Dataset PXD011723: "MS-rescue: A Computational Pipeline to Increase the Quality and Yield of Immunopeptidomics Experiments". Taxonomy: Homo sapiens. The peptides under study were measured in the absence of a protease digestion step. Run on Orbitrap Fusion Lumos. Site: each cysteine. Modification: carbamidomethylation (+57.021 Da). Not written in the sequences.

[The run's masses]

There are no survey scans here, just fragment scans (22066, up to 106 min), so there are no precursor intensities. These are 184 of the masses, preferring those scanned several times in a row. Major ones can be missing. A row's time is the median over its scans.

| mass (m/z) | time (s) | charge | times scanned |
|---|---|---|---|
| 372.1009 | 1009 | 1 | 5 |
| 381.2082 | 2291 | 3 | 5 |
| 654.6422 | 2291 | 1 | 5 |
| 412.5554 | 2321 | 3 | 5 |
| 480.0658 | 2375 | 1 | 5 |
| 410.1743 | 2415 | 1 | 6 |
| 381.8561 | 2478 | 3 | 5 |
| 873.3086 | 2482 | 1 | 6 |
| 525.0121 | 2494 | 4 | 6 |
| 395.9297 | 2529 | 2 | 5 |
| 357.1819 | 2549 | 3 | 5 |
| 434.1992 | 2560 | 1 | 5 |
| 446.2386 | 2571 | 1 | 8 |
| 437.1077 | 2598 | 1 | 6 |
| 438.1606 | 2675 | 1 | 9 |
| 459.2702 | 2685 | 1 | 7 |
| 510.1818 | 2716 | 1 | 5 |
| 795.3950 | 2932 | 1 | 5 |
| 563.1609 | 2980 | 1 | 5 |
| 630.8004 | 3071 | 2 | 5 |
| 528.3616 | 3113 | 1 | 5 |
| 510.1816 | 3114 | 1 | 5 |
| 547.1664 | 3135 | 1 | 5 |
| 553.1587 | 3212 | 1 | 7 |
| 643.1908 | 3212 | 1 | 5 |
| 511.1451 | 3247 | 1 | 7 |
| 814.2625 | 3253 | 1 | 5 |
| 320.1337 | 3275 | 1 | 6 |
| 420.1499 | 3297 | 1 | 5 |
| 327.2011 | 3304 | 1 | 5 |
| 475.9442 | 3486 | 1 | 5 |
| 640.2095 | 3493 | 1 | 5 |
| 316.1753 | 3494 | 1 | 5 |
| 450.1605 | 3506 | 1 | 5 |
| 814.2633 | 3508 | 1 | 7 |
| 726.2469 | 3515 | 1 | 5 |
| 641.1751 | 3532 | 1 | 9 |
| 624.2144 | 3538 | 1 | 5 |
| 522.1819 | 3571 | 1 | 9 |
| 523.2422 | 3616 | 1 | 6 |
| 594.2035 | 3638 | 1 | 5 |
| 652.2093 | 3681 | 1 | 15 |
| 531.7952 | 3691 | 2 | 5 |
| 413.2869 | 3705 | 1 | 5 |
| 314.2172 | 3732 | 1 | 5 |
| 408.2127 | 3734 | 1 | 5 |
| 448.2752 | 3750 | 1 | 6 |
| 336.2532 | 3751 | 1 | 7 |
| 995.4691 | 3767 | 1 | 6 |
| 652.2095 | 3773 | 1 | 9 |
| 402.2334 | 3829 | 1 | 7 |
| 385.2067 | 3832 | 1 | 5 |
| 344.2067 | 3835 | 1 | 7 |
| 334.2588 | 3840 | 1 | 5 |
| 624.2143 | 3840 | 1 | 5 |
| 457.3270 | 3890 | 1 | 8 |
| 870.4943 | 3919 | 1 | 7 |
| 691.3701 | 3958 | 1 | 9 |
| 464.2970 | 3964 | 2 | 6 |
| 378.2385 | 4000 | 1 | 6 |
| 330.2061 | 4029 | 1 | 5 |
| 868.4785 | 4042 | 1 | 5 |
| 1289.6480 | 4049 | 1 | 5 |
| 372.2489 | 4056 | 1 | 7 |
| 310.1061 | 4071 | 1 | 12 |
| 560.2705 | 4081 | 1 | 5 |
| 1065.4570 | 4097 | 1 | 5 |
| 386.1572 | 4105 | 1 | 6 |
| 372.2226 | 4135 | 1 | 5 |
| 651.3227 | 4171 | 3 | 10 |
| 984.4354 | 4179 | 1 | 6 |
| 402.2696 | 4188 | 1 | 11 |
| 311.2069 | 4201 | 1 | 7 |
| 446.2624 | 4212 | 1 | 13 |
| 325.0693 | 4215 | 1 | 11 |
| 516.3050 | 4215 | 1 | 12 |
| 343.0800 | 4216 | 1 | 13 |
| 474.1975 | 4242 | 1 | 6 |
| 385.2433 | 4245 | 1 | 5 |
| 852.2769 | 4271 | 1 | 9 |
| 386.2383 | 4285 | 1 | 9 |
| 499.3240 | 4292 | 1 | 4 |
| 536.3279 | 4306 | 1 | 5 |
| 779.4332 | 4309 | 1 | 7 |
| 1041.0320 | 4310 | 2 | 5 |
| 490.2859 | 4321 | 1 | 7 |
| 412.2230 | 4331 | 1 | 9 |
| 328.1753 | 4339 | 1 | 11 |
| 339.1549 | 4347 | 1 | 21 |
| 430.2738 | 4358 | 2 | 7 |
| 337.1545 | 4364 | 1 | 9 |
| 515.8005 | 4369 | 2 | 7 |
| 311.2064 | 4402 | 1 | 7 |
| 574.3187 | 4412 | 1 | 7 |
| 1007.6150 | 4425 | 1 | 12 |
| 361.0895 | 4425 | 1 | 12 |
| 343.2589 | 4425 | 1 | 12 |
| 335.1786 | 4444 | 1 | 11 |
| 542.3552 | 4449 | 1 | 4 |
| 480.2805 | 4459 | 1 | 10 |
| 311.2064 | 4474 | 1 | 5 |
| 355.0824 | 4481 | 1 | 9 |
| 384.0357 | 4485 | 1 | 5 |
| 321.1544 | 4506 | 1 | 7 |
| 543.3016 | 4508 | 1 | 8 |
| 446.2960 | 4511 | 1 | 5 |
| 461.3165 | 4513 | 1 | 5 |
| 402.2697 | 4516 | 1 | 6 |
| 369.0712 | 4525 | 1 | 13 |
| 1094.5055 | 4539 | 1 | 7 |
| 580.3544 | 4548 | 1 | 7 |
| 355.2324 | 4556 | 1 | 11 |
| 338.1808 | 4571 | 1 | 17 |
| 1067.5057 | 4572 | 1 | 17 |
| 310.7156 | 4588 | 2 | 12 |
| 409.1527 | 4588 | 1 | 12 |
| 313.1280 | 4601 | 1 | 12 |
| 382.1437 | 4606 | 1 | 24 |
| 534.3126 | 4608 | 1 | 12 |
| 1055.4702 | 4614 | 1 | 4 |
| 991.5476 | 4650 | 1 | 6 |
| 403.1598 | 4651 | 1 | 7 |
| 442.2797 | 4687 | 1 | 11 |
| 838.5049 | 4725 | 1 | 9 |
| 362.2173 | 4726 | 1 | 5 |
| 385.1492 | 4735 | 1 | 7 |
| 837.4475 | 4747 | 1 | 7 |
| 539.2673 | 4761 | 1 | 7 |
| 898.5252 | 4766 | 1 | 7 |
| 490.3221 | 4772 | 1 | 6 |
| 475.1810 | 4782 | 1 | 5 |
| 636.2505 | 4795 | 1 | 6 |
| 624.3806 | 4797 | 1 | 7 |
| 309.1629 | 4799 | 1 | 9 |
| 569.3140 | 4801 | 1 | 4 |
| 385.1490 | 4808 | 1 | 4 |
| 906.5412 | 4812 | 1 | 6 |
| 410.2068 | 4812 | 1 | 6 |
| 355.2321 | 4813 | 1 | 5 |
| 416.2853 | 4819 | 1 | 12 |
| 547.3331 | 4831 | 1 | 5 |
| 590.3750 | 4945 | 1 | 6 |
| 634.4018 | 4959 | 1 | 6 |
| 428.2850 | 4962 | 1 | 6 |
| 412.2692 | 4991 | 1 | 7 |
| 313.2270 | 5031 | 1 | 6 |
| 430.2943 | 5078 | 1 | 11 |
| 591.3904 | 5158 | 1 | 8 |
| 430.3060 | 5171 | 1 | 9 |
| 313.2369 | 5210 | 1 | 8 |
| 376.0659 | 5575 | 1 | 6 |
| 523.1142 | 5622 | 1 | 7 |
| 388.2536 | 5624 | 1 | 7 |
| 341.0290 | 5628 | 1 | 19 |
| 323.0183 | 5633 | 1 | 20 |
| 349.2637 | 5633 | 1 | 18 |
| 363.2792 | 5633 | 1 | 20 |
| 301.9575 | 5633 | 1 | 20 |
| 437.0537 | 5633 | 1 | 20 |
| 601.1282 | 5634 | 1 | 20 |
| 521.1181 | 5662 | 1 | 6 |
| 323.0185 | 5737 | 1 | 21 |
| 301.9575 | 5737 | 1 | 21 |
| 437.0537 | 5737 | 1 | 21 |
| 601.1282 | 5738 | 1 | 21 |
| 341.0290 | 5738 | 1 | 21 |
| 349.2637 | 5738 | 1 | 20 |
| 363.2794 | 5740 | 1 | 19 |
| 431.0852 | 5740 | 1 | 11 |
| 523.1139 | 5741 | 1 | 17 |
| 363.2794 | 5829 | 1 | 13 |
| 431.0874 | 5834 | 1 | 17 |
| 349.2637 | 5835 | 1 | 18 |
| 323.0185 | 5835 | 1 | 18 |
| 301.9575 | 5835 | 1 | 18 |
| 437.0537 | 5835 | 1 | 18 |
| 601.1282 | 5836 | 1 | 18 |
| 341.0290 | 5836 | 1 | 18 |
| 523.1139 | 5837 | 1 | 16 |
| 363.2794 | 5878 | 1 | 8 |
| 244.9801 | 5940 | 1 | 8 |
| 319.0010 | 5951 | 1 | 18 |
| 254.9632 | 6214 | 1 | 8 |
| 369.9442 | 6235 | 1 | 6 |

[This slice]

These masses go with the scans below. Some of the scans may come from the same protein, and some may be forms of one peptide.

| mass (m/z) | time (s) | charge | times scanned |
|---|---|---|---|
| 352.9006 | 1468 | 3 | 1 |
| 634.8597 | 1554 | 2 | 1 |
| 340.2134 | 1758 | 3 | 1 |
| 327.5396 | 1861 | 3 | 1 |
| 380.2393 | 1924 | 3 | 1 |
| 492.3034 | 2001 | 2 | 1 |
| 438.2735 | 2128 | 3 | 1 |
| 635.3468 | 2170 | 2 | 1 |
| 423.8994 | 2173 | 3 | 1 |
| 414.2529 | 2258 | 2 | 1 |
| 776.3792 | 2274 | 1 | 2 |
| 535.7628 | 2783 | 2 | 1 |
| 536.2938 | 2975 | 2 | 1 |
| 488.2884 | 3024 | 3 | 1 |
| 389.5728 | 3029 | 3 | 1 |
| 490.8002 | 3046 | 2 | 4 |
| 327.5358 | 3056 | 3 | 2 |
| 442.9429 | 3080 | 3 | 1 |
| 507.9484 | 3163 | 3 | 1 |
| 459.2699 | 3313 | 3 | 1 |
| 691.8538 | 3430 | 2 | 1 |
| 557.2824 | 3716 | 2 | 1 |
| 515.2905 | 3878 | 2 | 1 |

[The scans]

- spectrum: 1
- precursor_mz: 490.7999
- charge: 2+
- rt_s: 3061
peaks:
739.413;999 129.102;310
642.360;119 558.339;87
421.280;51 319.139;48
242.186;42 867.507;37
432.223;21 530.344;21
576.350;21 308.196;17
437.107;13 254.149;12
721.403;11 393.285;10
ID: IKPPIIHY - firm, 99%
Identified fragments:
y2: 319.139
y3: 432.223
y5: 642.360
y6: 739.413
y7: 867.507
b2: 242.186
int(PPI): 308.196
int(PPII): 421.280
int(PPIIH): 558.339

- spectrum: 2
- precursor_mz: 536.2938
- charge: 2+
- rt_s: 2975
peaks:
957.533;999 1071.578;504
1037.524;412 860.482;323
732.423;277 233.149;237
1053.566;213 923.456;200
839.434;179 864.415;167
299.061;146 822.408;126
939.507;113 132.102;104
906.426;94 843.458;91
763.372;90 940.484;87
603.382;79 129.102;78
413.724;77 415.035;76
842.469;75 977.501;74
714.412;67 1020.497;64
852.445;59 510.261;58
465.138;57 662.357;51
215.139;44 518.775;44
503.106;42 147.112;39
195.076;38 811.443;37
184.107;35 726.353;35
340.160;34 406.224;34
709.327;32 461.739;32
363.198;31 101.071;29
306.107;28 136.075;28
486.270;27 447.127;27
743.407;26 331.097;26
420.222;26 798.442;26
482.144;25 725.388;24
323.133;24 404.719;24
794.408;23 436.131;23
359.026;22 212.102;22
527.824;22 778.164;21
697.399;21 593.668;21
ID: NPQERTLTL - firm, 99%
Identified fragments:
y1: 132.102
y2: 233.149
y5: 603.382
y6: 732.423
y7: 860.482
y8: 957.533
b2: 212.102
b3: 340.160
b6: 726.353
b7: 839.434
b7++: 420.222
b8: 940.484
y2-H2O: 215.139
y6-H2O: 714.412
y7-H2O: 842.469
y7-NH3: 843.458
b2-NH3: 195.076
b3-NH3: 323.133
b6-NH3: 709.327
b7-NH3: 822.408
b8-NH3: 923.456
b8-H2O++: 461.739
a2: 184.107
a7: 811.443
precursor: 1071.578
int(PQERTL): 725.388
Q immonium: 101.071

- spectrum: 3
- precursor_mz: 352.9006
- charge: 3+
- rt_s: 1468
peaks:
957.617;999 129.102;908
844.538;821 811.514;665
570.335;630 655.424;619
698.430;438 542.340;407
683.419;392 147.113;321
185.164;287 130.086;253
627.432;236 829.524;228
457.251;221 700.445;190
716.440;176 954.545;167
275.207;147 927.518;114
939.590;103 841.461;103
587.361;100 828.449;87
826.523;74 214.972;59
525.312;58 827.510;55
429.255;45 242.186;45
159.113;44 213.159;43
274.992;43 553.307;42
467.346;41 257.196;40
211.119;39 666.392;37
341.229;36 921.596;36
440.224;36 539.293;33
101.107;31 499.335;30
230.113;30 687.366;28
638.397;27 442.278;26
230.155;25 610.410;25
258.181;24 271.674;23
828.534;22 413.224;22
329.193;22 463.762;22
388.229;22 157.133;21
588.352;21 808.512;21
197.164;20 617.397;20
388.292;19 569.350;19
ID: VLARTQIKK - firm, 99%
Identified fragments:
y1: 147.113
y2: 275.207
y3: 388.292
y5: 617.397
y7: 844.538
y8: 957.617
b2: 213.159
y1-H2O: 129.102
y1-NH3: 130.086
y2-H2O: 257.196
y2-NH3: 258.181
y7-H2O: 826.523
y7-NH3: 827.510
a2: 185.164
int(ART): 329.193
int(LAR): 341.229
int(LART): 442.278
int(ARTQ): 457.251
K immonium: 101.107

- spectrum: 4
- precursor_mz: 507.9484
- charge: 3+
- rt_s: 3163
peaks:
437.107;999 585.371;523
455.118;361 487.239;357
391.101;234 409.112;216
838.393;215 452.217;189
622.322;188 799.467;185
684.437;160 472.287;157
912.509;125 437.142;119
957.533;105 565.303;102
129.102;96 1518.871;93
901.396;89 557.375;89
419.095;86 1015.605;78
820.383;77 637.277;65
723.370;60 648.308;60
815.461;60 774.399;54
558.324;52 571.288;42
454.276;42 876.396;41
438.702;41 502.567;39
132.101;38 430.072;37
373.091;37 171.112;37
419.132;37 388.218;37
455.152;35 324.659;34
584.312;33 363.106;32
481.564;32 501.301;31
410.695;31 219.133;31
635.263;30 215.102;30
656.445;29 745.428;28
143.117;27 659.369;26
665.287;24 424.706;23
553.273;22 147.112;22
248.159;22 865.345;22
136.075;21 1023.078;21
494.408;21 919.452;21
ID: RTLTIVDTGIGM[Oxidation]TK - tentative, 50% or RTLTLVDTGIGM[Oxidation]TK - tentative, 50%
The sequence fits with Ile and with Leu.
Identified fragments, taking the likeliest candidate:
y1: 147.112
y2: 248.159
y4: 452.217
y5: 565.303
y6: 622.322
y7: 723.370
y8: 838.393
b4: 472.287
b5: 585.371
b6: 684.437
b7: 799.467
b9: 957.533
y1-H2O: 129.102
y4-CH4SO: 388.218
y5-CH4SO: 501.301
y6-CH4SO: 558.324
y7-CH4SO: 659.369
y8-CH4SO: 774.399
y8-H2O: 820.383
y8-H2O++: 410.695
y9-H2O: 919.452
b4-H2O: 454.276
a5: 557.375
a6: 656.445

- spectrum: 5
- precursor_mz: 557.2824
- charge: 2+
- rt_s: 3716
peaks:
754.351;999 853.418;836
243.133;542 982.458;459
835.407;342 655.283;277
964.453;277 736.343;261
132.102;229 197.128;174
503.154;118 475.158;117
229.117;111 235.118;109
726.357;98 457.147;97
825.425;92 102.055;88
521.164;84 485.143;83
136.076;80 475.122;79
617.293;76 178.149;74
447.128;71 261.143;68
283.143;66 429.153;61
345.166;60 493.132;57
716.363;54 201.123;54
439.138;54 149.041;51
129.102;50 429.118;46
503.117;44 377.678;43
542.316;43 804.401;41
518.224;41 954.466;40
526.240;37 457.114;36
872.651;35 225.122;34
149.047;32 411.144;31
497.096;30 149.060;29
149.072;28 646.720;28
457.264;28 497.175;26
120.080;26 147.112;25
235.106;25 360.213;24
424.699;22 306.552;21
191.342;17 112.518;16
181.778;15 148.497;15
ID: HPQYEVVEI - firm, 99%
Identified fragments:
y1: 132.102
y2: 261.143
y3: 360.213
b2: 235.118
b4: 526.240
b5: 655.283
b6: 754.351
b6++: 377.678
b7: 853.418
b8: 982.458
y2-H2O: 243.133
b3-H2O: 345.166
b6-H2O: 736.343
b7-H2O: 835.407
b8-H2O: 964.453
a6: 726.357
a7: 825.425
a8: 954.466
int(EV-CO): 201.123
int(EV): 229.117
int(PQYE): 518.224
int(PQYEV): 617.293
int(PQYEVV): 716.363
E immonium: 102.055
Y immonium: 136.076

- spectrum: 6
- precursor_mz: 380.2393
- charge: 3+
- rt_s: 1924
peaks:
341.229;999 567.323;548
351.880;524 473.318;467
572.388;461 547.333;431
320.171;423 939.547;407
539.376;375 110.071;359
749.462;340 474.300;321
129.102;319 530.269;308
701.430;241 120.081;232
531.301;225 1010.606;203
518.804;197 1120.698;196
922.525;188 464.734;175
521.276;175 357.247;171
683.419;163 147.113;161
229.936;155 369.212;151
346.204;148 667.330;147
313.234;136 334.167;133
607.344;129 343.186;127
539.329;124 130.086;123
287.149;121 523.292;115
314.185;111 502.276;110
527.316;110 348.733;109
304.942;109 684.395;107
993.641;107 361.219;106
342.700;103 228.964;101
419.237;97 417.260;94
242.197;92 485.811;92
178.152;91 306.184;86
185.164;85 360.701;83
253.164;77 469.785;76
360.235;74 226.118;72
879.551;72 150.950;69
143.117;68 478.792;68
ID: RIAPEVLRGK - firm, 99%
Identified fragments:
y1: 147.113
y3: 360.235
y4: 473.318
y5: 572.388
y6: 701.430
b3: 341.229
b5: 567.323
y1-H2O: 129.102
y1-NH3: 130.086
y6-H2O: 683.419
b2-NH3: 253.164
a2: 242.197
a3: 313.234
a5: 539.329

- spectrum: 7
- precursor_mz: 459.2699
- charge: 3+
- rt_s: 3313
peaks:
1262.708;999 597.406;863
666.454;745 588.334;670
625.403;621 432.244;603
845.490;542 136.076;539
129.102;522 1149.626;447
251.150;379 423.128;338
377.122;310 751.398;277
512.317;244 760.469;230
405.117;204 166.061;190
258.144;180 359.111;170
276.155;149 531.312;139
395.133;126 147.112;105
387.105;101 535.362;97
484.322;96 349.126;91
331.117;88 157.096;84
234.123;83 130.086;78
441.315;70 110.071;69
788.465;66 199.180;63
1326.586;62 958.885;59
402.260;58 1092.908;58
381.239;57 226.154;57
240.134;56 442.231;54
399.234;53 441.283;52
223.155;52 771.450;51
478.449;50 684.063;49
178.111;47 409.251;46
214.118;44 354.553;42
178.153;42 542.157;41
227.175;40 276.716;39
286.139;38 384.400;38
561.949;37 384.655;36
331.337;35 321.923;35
ID: ILRELYGVGVEK - firm, 99%
Identified fragments:
y1: 147.112
y2: 276.155
y4: 432.244
y5: 531.312
y6: 588.334
y7: 751.398
y10: 1149.626
y11: 1262.708
b2: 227.175
b4: 512.317
b5: 625.403
b6: 788.465
b7: 845.490
y1-H2O: 129.102
y1-NH3: 130.086
y2-H2O: 258.144
a2: 199.180
a4: 484.322
a5: 597.406
a6: 760.469
int(GV): 157.096
int(GVG): 214.118
int(GVE): 286.139
int(LRE): 399.234
Y immonium: 136.076

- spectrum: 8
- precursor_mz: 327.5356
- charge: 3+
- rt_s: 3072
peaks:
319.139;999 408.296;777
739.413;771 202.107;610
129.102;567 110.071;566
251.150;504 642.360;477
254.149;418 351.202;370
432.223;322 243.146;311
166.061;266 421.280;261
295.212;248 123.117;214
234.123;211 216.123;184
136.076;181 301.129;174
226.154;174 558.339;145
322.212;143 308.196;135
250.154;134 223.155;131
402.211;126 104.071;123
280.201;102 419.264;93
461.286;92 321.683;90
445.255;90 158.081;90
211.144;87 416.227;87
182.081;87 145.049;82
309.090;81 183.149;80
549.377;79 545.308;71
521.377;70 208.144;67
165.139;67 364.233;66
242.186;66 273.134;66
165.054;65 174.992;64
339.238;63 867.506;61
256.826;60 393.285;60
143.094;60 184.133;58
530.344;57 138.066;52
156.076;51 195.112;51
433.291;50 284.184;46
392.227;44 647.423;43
Same neutral mass as scan 1, in a different charge state and at about the same time. Shared peaks include scan 1's b2, y2, y3, y5, y6 and y7.
ID: IKPPIIHY - firm, 99%
Identified fragments:
y1: 182.081
y2: 319.139
y3: 432.223
y4: 545.308
y5: 642.360
y5++: 321.683
y6: 739.413
y7: 867.506
b2: 242.186
b3: 339.238
b5: 549.377
y2-H2O: 301.129
b3-NH3: 322.212
b4-NH3: 419.264
a5: 521.377
int(PPI): 308.196
int(IIH): 364.233
int(PPII): 421.280
int(PIIH): 461.286
int(PPIIH): 558.339
H immonium: 110.071
Y immonium: 136.076

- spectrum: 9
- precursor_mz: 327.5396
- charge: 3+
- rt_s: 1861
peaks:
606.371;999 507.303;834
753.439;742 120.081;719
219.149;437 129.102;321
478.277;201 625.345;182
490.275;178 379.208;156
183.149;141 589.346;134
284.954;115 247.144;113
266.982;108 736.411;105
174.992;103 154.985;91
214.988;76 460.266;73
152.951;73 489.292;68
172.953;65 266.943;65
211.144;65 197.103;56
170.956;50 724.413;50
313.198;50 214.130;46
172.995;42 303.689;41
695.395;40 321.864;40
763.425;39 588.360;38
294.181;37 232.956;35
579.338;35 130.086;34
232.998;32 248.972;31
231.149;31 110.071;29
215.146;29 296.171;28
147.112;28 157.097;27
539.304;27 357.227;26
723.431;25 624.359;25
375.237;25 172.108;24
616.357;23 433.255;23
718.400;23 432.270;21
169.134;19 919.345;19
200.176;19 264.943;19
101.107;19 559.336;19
ID: KVFVGRFK - firm, 99%
Identified fragments:
y1: 147.112
y2: 294.181
y4: 507.303
y5: 606.371
y5++: 303.689
y6: 753.439
b3: 375.237
y1-H2O: 129.102
y1-NH3: 130.086
y3-H2O: 432.270
y3-NH3: 433.255
y4-H2O: 489.292
y4-NH3: 490.275
y5-NH3: 589.346
y6-NH3: 736.411
b2-NH3: 211.144
b3-H2O: 357.227
a1: 101.107
a2: 200.176
precursor-NH3+++: 321.864
int(VG): 157.097
int(GR): 214.130
int(VF-CO): 219.149
int(VF): 247.144
int(VGR): 313.198
int(FVGR): 460.266
F immonium: 120.081

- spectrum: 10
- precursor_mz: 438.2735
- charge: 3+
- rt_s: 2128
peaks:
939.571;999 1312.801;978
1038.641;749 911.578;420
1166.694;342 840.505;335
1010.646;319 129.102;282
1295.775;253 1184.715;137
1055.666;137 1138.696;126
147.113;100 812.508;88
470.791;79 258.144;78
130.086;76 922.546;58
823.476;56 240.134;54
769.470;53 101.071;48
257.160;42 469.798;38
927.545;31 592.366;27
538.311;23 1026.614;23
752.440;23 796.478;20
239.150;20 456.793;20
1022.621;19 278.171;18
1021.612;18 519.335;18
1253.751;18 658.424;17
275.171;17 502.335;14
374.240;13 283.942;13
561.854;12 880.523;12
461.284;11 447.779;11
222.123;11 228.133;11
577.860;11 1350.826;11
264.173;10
ID: RIRELTAVVQK - firm, 99%
Identified fragments:
y1: 147.113
y2: 275.171
y3: 374.240
b4++: 278.171
b6: 769.470
b7: 840.505
b8: 939.571
b9: 1038.641
b10: 1166.694
y1-H2O: 129.102
y1-NH3: 130.086
y2-H2O: 257.160
y2-NH3: 258.144
y10-H2O: 1138.696
b4-NH3: 538.311
b6-NH3: 752.440
b7-NH3: 823.476
b8-NH3: 922.546
b8-H2O++: 461.284
b9-NH3: 1021.612
a7: 812.508
a8: 911.578
a9: 1010.646
precursor: 1312.801
int(VQ): 228.133
Q immonium: 101.071
b9-NH3 isotope: 1022.621

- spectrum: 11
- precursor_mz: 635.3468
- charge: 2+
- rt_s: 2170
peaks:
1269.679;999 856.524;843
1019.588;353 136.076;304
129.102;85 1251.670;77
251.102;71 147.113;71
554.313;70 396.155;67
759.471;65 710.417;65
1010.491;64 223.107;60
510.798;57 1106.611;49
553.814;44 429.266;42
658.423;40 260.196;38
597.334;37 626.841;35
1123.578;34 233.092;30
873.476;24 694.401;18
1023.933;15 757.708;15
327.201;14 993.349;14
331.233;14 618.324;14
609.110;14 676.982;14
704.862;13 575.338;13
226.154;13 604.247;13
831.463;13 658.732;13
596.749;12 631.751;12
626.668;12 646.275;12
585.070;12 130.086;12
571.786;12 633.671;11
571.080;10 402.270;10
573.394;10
ID: YSYPTKQAALK - firm, 99%
Identified fragments:
y1: 147.113
y2: 260.196
y3: 331.233
y4: 402.270
y6: 658.423
y7: 759.471
y8: 856.524
y9: 1019.588
y10: 1106.611
y10++: 553.814
b2: 251.102
b9: 1010.491
b10: 1123.578
y1-H2O: 129.102
y1-NH3: 130.086
b2-H2O: 233.092
b3-H2O: 396.155
a2: 223.107
precursor: 1269.679
int(PTK): 327.201
int(PTKQAA): 597.334
Y immonium: 136.076

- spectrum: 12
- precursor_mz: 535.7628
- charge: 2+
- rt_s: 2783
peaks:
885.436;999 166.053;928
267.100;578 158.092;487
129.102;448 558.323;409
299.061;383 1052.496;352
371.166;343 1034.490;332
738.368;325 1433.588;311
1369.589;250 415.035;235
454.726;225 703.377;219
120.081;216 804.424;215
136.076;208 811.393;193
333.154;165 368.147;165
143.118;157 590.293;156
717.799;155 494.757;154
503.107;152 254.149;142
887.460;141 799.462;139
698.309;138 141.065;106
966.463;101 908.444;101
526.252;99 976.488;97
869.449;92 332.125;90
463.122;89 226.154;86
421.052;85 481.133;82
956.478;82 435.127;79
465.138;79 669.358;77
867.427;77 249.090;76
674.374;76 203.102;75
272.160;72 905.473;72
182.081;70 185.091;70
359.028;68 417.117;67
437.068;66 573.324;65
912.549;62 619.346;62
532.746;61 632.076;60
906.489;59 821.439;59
ID: NAFKEITTM[Oxidation] - firm, 99%
Identified fragments:
y1: 166.053
y2: 267.100
y3: 368.147
y6: 738.368
y7: 885.436
y8: 956.478
b3: 333.154
b5: 590.293
b6: 703.377
b7: 804.424
b8: 905.473
y2-CH4SO: 203.102
y2-H2O: 249.090
y6-CH4SO: 674.374
y7-CH4SO: 821.439
y7-H2O: 867.427
b8-H2O: 887.460
a2: 158.092
F immonium: 120.081

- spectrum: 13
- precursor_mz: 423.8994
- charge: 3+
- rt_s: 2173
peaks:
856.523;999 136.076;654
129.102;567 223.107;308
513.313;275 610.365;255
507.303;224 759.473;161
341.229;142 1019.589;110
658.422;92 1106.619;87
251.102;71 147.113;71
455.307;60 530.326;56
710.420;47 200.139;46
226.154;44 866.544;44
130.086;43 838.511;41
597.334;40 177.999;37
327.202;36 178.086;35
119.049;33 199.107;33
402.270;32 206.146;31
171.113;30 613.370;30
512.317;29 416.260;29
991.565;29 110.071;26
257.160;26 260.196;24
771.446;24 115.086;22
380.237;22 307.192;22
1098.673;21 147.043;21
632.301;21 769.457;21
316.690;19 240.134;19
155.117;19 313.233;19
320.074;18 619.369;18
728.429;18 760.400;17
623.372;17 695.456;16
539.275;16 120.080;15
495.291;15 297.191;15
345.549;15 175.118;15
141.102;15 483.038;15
Same neutral mass as scan 11, at another charge and at about the same time. Shared peaks include scan 11's y1, y2, y4, y6, y7, y8, y9 and y10.
ID: YSYPTKQAALK - firm, 99%
Identified fragments:
y1: 147.113
y2: 260.196
y4: 402.270
y5: 530.326
y6: 658.422
y7: 759.473
y7++: 380.237
y8: 856.523
y9: 1019.589
y10: 1106.619
b2: 251.102
y1-H2O: 129.102
y1-NH3: 130.086
y8-H2O: 838.511
a2: 223.107
int(PT-CO): 171.113
int(PT): 199.107
int(KQ): 257.160
int(PTK): 327.202
int(PTKQAA): 597.334
Y immonium: 136.076

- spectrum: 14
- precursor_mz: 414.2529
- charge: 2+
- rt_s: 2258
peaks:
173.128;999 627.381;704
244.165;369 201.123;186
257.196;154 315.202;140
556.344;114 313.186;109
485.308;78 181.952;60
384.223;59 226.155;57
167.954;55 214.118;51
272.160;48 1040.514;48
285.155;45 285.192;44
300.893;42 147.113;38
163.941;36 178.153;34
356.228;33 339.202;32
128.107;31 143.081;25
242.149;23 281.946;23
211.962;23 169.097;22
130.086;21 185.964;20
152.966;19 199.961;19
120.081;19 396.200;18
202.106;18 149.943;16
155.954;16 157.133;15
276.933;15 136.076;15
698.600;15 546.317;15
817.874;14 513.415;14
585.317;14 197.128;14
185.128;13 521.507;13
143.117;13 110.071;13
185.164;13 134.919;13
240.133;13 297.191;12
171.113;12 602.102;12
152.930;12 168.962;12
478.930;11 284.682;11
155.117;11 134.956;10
ID: SIAAAVAPK - firm, 99%
Identified fragments:
y1: 147.113
y2: 244.165
y3: 315.202
y5: 485.308
y6: 556.344
y7: 627.381
b2: 201.123
b3: 272.160
y1-NH3: 130.086
y2-H2O: 226.155
y3-H2O: 297.191
a2: 173.128
int(AA): 143.081
int(AV-CO): 143.117
int(IA-CO): 157.133
int(AP): 169.097
int(AV): 171.113
int(IA): 185.128
int(AAA): 214.118
int(AAV): 242.149
int(AAAV): 313.186
int(AVAP): 339.202

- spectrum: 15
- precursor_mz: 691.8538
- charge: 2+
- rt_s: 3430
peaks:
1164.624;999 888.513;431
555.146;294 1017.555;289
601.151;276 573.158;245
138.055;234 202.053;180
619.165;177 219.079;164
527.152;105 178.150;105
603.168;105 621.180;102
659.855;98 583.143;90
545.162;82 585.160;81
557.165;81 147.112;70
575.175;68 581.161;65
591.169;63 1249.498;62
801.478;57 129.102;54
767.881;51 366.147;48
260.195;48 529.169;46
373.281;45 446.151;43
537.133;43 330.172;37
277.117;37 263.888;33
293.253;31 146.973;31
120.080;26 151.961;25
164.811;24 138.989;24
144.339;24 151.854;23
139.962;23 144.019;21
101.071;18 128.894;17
ID: AM[Oxidation]FESSQNVLLK - firm, 99%
Identified fragments:
y1: 147.112
y2: 260.195
y3: 373.281
y7: 801.478
y8: 888.513
y9: 1017.555
y10: 1164.624
b2: 219.079
b3: 366.147
y1-H2O: 129.102
precursor-CH4SO++: 659.855
int(FE): 277.117
Q immonium: 101.071
F immonium: 120.080

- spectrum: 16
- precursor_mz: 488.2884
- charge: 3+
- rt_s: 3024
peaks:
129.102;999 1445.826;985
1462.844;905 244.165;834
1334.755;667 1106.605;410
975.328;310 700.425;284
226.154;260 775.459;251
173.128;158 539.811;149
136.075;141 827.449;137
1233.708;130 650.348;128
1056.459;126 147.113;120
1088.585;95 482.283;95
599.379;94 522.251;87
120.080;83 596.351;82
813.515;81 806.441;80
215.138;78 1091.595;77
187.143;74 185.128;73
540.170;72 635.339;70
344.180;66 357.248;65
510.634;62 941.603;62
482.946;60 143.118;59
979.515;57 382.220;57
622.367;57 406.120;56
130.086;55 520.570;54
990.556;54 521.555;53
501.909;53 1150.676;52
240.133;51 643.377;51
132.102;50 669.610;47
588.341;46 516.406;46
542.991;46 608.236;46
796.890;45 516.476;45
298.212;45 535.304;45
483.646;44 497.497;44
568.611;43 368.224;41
ID: KTYEKLTEIIPK - firm, 99%
Identified fragments:
y1: 147.113
y2: 244.165
y3: 357.248
y5: 599.379
y6: 700.425
y7: 813.515
y8: 941.603
y10: 1233.708
y11: 1334.755
b4: 522.251
b5: 650.348
b6++: 382.220
b9: 1106.605
y1-H2O: 129.102
y1-NH3: 130.086
y2-H2O: 226.154
b9-H2O: 1088.585
precursor-H2O+++: 482.283
precursor: 1462.844
int(LTE): 344.180
Y immonium: 136.075

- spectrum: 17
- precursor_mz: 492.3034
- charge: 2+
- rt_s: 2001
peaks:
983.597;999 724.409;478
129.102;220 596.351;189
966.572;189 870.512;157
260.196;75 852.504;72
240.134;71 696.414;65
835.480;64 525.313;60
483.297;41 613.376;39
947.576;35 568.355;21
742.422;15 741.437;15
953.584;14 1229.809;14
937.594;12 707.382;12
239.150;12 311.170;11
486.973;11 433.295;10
ID: SPRLAAQKL - fair, 70% or LRPGTAQKL - speculative, 30%
More than one peptide fits the precursor and some of the fragments.
Identified fragments, taking the likeliest candidate:
y2: 260.196
b5: 525.313
b6: 596.351
b7: 724.409
b8: 852.504
b7-NH3: 707.382
b8-NH3: 835.480
a6: 568.355
a7: 696.414
precursor-H2O++: 483.297
precursor: 983.597

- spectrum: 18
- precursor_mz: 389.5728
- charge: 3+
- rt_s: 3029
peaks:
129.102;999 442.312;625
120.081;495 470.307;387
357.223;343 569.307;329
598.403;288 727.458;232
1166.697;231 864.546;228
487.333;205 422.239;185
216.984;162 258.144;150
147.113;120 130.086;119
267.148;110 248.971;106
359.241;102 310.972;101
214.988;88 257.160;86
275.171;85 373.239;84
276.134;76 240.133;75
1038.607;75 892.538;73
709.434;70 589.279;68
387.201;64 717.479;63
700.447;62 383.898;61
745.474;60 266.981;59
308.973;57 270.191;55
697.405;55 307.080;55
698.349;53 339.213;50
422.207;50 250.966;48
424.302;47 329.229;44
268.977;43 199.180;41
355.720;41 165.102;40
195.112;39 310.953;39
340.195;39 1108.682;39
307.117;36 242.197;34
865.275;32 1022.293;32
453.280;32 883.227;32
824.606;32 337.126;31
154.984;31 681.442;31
ID: RLSLKFFQK - firm, 99%
Identified fragments:
y1: 147.113
y2: 275.171
y3: 422.239
y4: 569.307
y5: 697.405
b2: 270.191
b3: 357.223
b4: 470.307
b5: 598.403
b6: 745.474
b6++: 373.239
b7: 892.538
y1-H2O: 129.102
y1-NH3: 130.086
y2-H2O: 257.160
y2-NH3: 258.144
b3-H2O: 339.213
b3-NH3: 340.195
b4-NH3: 453.280
b6-H2O: 727.458
a2: 242.197
a3: 329.229
a4: 442.312
a6: 717.479
a7: 864.546
precursor-NH3+++: 383.898
precursor: 1166.697
int(FQ): 276.134
F immonium: 120.081

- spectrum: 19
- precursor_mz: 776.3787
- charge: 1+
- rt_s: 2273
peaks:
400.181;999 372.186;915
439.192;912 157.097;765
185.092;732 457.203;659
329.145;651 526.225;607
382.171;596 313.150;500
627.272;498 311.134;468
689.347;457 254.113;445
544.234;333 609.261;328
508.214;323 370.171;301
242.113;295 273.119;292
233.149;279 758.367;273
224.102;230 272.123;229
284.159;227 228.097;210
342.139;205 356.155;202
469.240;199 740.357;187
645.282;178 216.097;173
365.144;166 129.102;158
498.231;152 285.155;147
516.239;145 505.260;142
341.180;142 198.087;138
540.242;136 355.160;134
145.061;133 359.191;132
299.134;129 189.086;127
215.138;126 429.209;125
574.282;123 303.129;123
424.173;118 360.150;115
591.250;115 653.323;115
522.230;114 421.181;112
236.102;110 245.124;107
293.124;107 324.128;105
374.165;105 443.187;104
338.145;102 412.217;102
ID: SPSGAGSTL - firm, 99%
Identified fragments:
y2: 233.149
y6: 505.260
y8: 689.347
b2: 185.092
b3: 272.123
b4: 329.145
b5: 400.181
b6: 457.203
b7: 544.234
b8: 645.282
y2-H2O: 215.138
y4-H2O: 359.191
y7-H2O: 574.282
b4-H2O: 311.134
b5-H2O: 382.171
b6-H2O: 439.192
b7-H2O: 526.225
b8-H2O: 627.272
a2: 157.097
a5: 372.186
a6: 429.209
a7: 516.239
precursor-H2O: 758.367
int(SG): 145.061
int(ST): 189.086
int(SGA-H2O): 198.087
int(SGA): 216.097
int(PSG-H2O): 224.102
int(PSG): 242.113
int(SGAG): 273.119
int(PSGA): 313.150
int(PSGAG): 370.171

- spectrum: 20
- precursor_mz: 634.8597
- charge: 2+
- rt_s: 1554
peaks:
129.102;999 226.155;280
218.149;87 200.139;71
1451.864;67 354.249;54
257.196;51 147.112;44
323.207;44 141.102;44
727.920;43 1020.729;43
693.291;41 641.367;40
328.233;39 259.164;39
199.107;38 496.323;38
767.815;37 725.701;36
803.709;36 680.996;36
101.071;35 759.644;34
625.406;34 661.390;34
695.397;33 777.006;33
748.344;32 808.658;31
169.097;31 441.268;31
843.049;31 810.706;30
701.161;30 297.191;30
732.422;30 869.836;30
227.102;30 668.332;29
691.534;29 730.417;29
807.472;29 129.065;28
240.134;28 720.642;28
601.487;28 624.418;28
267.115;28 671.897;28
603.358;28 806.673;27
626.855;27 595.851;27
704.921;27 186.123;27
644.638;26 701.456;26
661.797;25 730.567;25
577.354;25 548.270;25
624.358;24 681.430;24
ID: not identified

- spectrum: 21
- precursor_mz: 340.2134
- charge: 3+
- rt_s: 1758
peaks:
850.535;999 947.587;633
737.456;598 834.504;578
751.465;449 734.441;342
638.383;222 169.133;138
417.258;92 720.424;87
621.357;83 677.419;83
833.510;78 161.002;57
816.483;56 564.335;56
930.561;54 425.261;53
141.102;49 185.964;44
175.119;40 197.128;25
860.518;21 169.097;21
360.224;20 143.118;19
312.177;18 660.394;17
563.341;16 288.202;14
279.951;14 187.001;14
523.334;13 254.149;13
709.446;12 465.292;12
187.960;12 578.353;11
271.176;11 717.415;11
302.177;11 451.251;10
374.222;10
ID: APVGIRHRL - firm, 99%
Identified fragments:
y2: 288.202
y3: 425.261
y6: 751.465
y7: 850.535
y8: 947.587
b2: 169.097
y2-NH3: 271.176
y4-NH3: 564.335
y5-NH3: 677.419
y6-NH3: 734.441
y7-NH3: 833.510
y7-NH3++: 417.258
y8-NH3: 930.561
a2: 141.102
int(PV-CO): 169.133
int(PV): 197.128
int(PVG): 254.149
int(PVGIR): 523.334
int(PVGIRH): 660.394

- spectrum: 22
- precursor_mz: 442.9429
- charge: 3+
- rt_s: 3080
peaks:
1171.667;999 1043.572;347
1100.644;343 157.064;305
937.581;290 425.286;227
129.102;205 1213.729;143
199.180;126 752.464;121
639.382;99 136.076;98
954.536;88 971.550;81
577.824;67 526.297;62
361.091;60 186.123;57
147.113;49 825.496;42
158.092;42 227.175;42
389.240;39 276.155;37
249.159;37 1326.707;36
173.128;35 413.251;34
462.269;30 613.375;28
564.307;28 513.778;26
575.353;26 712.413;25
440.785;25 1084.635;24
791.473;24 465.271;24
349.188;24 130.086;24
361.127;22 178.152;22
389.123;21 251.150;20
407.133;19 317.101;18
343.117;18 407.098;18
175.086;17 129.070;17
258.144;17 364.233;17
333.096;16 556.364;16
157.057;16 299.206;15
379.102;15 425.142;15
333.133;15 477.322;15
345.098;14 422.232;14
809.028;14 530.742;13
ID: ILYGKIIHLEK - firm, 99%
Identified fragments:
y1: 147.113
y2: 276.155
y3: 389.240
y4: 526.297
y5: 639.382
y6: 752.464
y7++: 440.785
y8: 937.581
y9: 1100.644
y10: 1213.729
b2: 227.175
b5: 575.353
y1-H2O: 129.102
y1-NH3: 130.086
y2-H2O: 258.144
a2: 199.180
int(GKI): 299.206
int(YGK): 349.188
int(IIH): 364.233
int(LYGK): 462.269
Y immonium: 136.076

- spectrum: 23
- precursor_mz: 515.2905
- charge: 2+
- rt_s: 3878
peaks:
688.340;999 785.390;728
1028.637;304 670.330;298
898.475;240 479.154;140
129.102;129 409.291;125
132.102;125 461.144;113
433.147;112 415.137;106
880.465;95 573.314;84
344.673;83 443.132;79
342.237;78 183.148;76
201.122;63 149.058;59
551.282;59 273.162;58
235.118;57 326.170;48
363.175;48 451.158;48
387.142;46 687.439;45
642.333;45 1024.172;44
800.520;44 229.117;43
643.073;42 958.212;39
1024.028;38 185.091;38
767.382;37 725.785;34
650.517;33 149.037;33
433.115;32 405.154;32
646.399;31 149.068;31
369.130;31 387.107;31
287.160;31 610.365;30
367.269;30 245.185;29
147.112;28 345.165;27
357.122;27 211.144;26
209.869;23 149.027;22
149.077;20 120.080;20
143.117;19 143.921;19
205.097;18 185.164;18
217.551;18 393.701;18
ID: HPQPIDPLL - good, 95%
Identified fragments:
y1: 132.102
y2: 245.185
y3: 342.237
b2: 235.118
b3: 363.175
b5: 573.314
b5++: 287.160
b6: 688.340
b6++: 344.673
b7: 785.390
b8: 898.475
b3-H2O: 345.165
b6-H2O: 670.330
b7-H2O: 767.382
b8-H2O: 880.465
int(PI-CO): 183.148
int(ID-CO): 201.122
int(PI): 211.144
int(ID): 229.117
int(PID): 326.170
int(PQPID): 551.282

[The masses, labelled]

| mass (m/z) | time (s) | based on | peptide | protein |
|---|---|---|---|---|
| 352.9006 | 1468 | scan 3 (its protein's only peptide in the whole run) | VLARTQIKK | CD7 (rests on one peptide) |
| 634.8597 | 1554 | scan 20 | unknown | - |
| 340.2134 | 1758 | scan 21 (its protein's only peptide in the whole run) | APVGIRHRL | TIMM17B (rests on one peptide) |
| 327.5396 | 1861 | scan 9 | KVFVGRFK | PABPC1 (or a close relative) |
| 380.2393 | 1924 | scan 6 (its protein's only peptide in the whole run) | RIAPEVLRGK | BPGM (rests on one peptide) |
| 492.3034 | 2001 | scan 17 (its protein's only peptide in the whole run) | SPRLAAQKL (uncertain) | CENPF, if the peptide is right (rests on one peptide) |
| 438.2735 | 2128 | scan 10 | RIRELTAVVQK | RPS3 |
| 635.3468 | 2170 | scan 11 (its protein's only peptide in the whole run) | YSYPTKQAALK | SLC38A2 (rests on one peptide) |
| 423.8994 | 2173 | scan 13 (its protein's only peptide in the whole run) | YSYPTKQAALK | SLC38A2 (rests on one peptide) |
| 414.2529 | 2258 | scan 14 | SIAAAVAPK | MCM10 |
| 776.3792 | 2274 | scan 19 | SPSGAGSTL | CD96 |
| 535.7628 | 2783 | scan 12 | NAFKEITTM[Oxidation] | GTF2B |
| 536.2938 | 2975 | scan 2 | NPQERTLTL | HSP90AB1 |
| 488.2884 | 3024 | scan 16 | KTYEKLTEIIPK | ITGB2 |
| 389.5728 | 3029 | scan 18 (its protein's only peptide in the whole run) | RLSLKFFQK | USP1 (rests on one peptide) |
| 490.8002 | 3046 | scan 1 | IKPPIIHY | TLK2 (or a close relative) |
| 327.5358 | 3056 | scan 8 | IKPPIIHY | TLK2 (or a close relative) |
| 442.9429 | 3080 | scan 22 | ILYGKIIHLEK | CHTF8 |
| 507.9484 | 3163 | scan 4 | RTLTIVDTGIGM[Oxidation]TK (I or L uncertain) | HSP90AB1 (or a close relative) |
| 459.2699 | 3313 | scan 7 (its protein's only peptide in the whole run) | ILRELYGVGVEK | RFC3 (rests on one peptide) |
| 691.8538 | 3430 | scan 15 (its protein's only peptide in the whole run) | AM[Oxidation]FESSQNVLLK | XPO4 (rests on one peptide) |
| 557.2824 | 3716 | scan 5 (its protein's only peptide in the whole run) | HPQYEVVEI | TNPO3 (rests on one peptide) |
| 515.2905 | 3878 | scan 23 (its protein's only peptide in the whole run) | HPQPIDPLL | CAND1 (rests on one peptide) |

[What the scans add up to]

- Scans 2 and 4: 2 peptides of Heat shock protein HSP 90-beta (HSP90AB1, P08238). These scans cover residues 78-95 of its 724 residues. 1 of the peptides could also come from a close relative.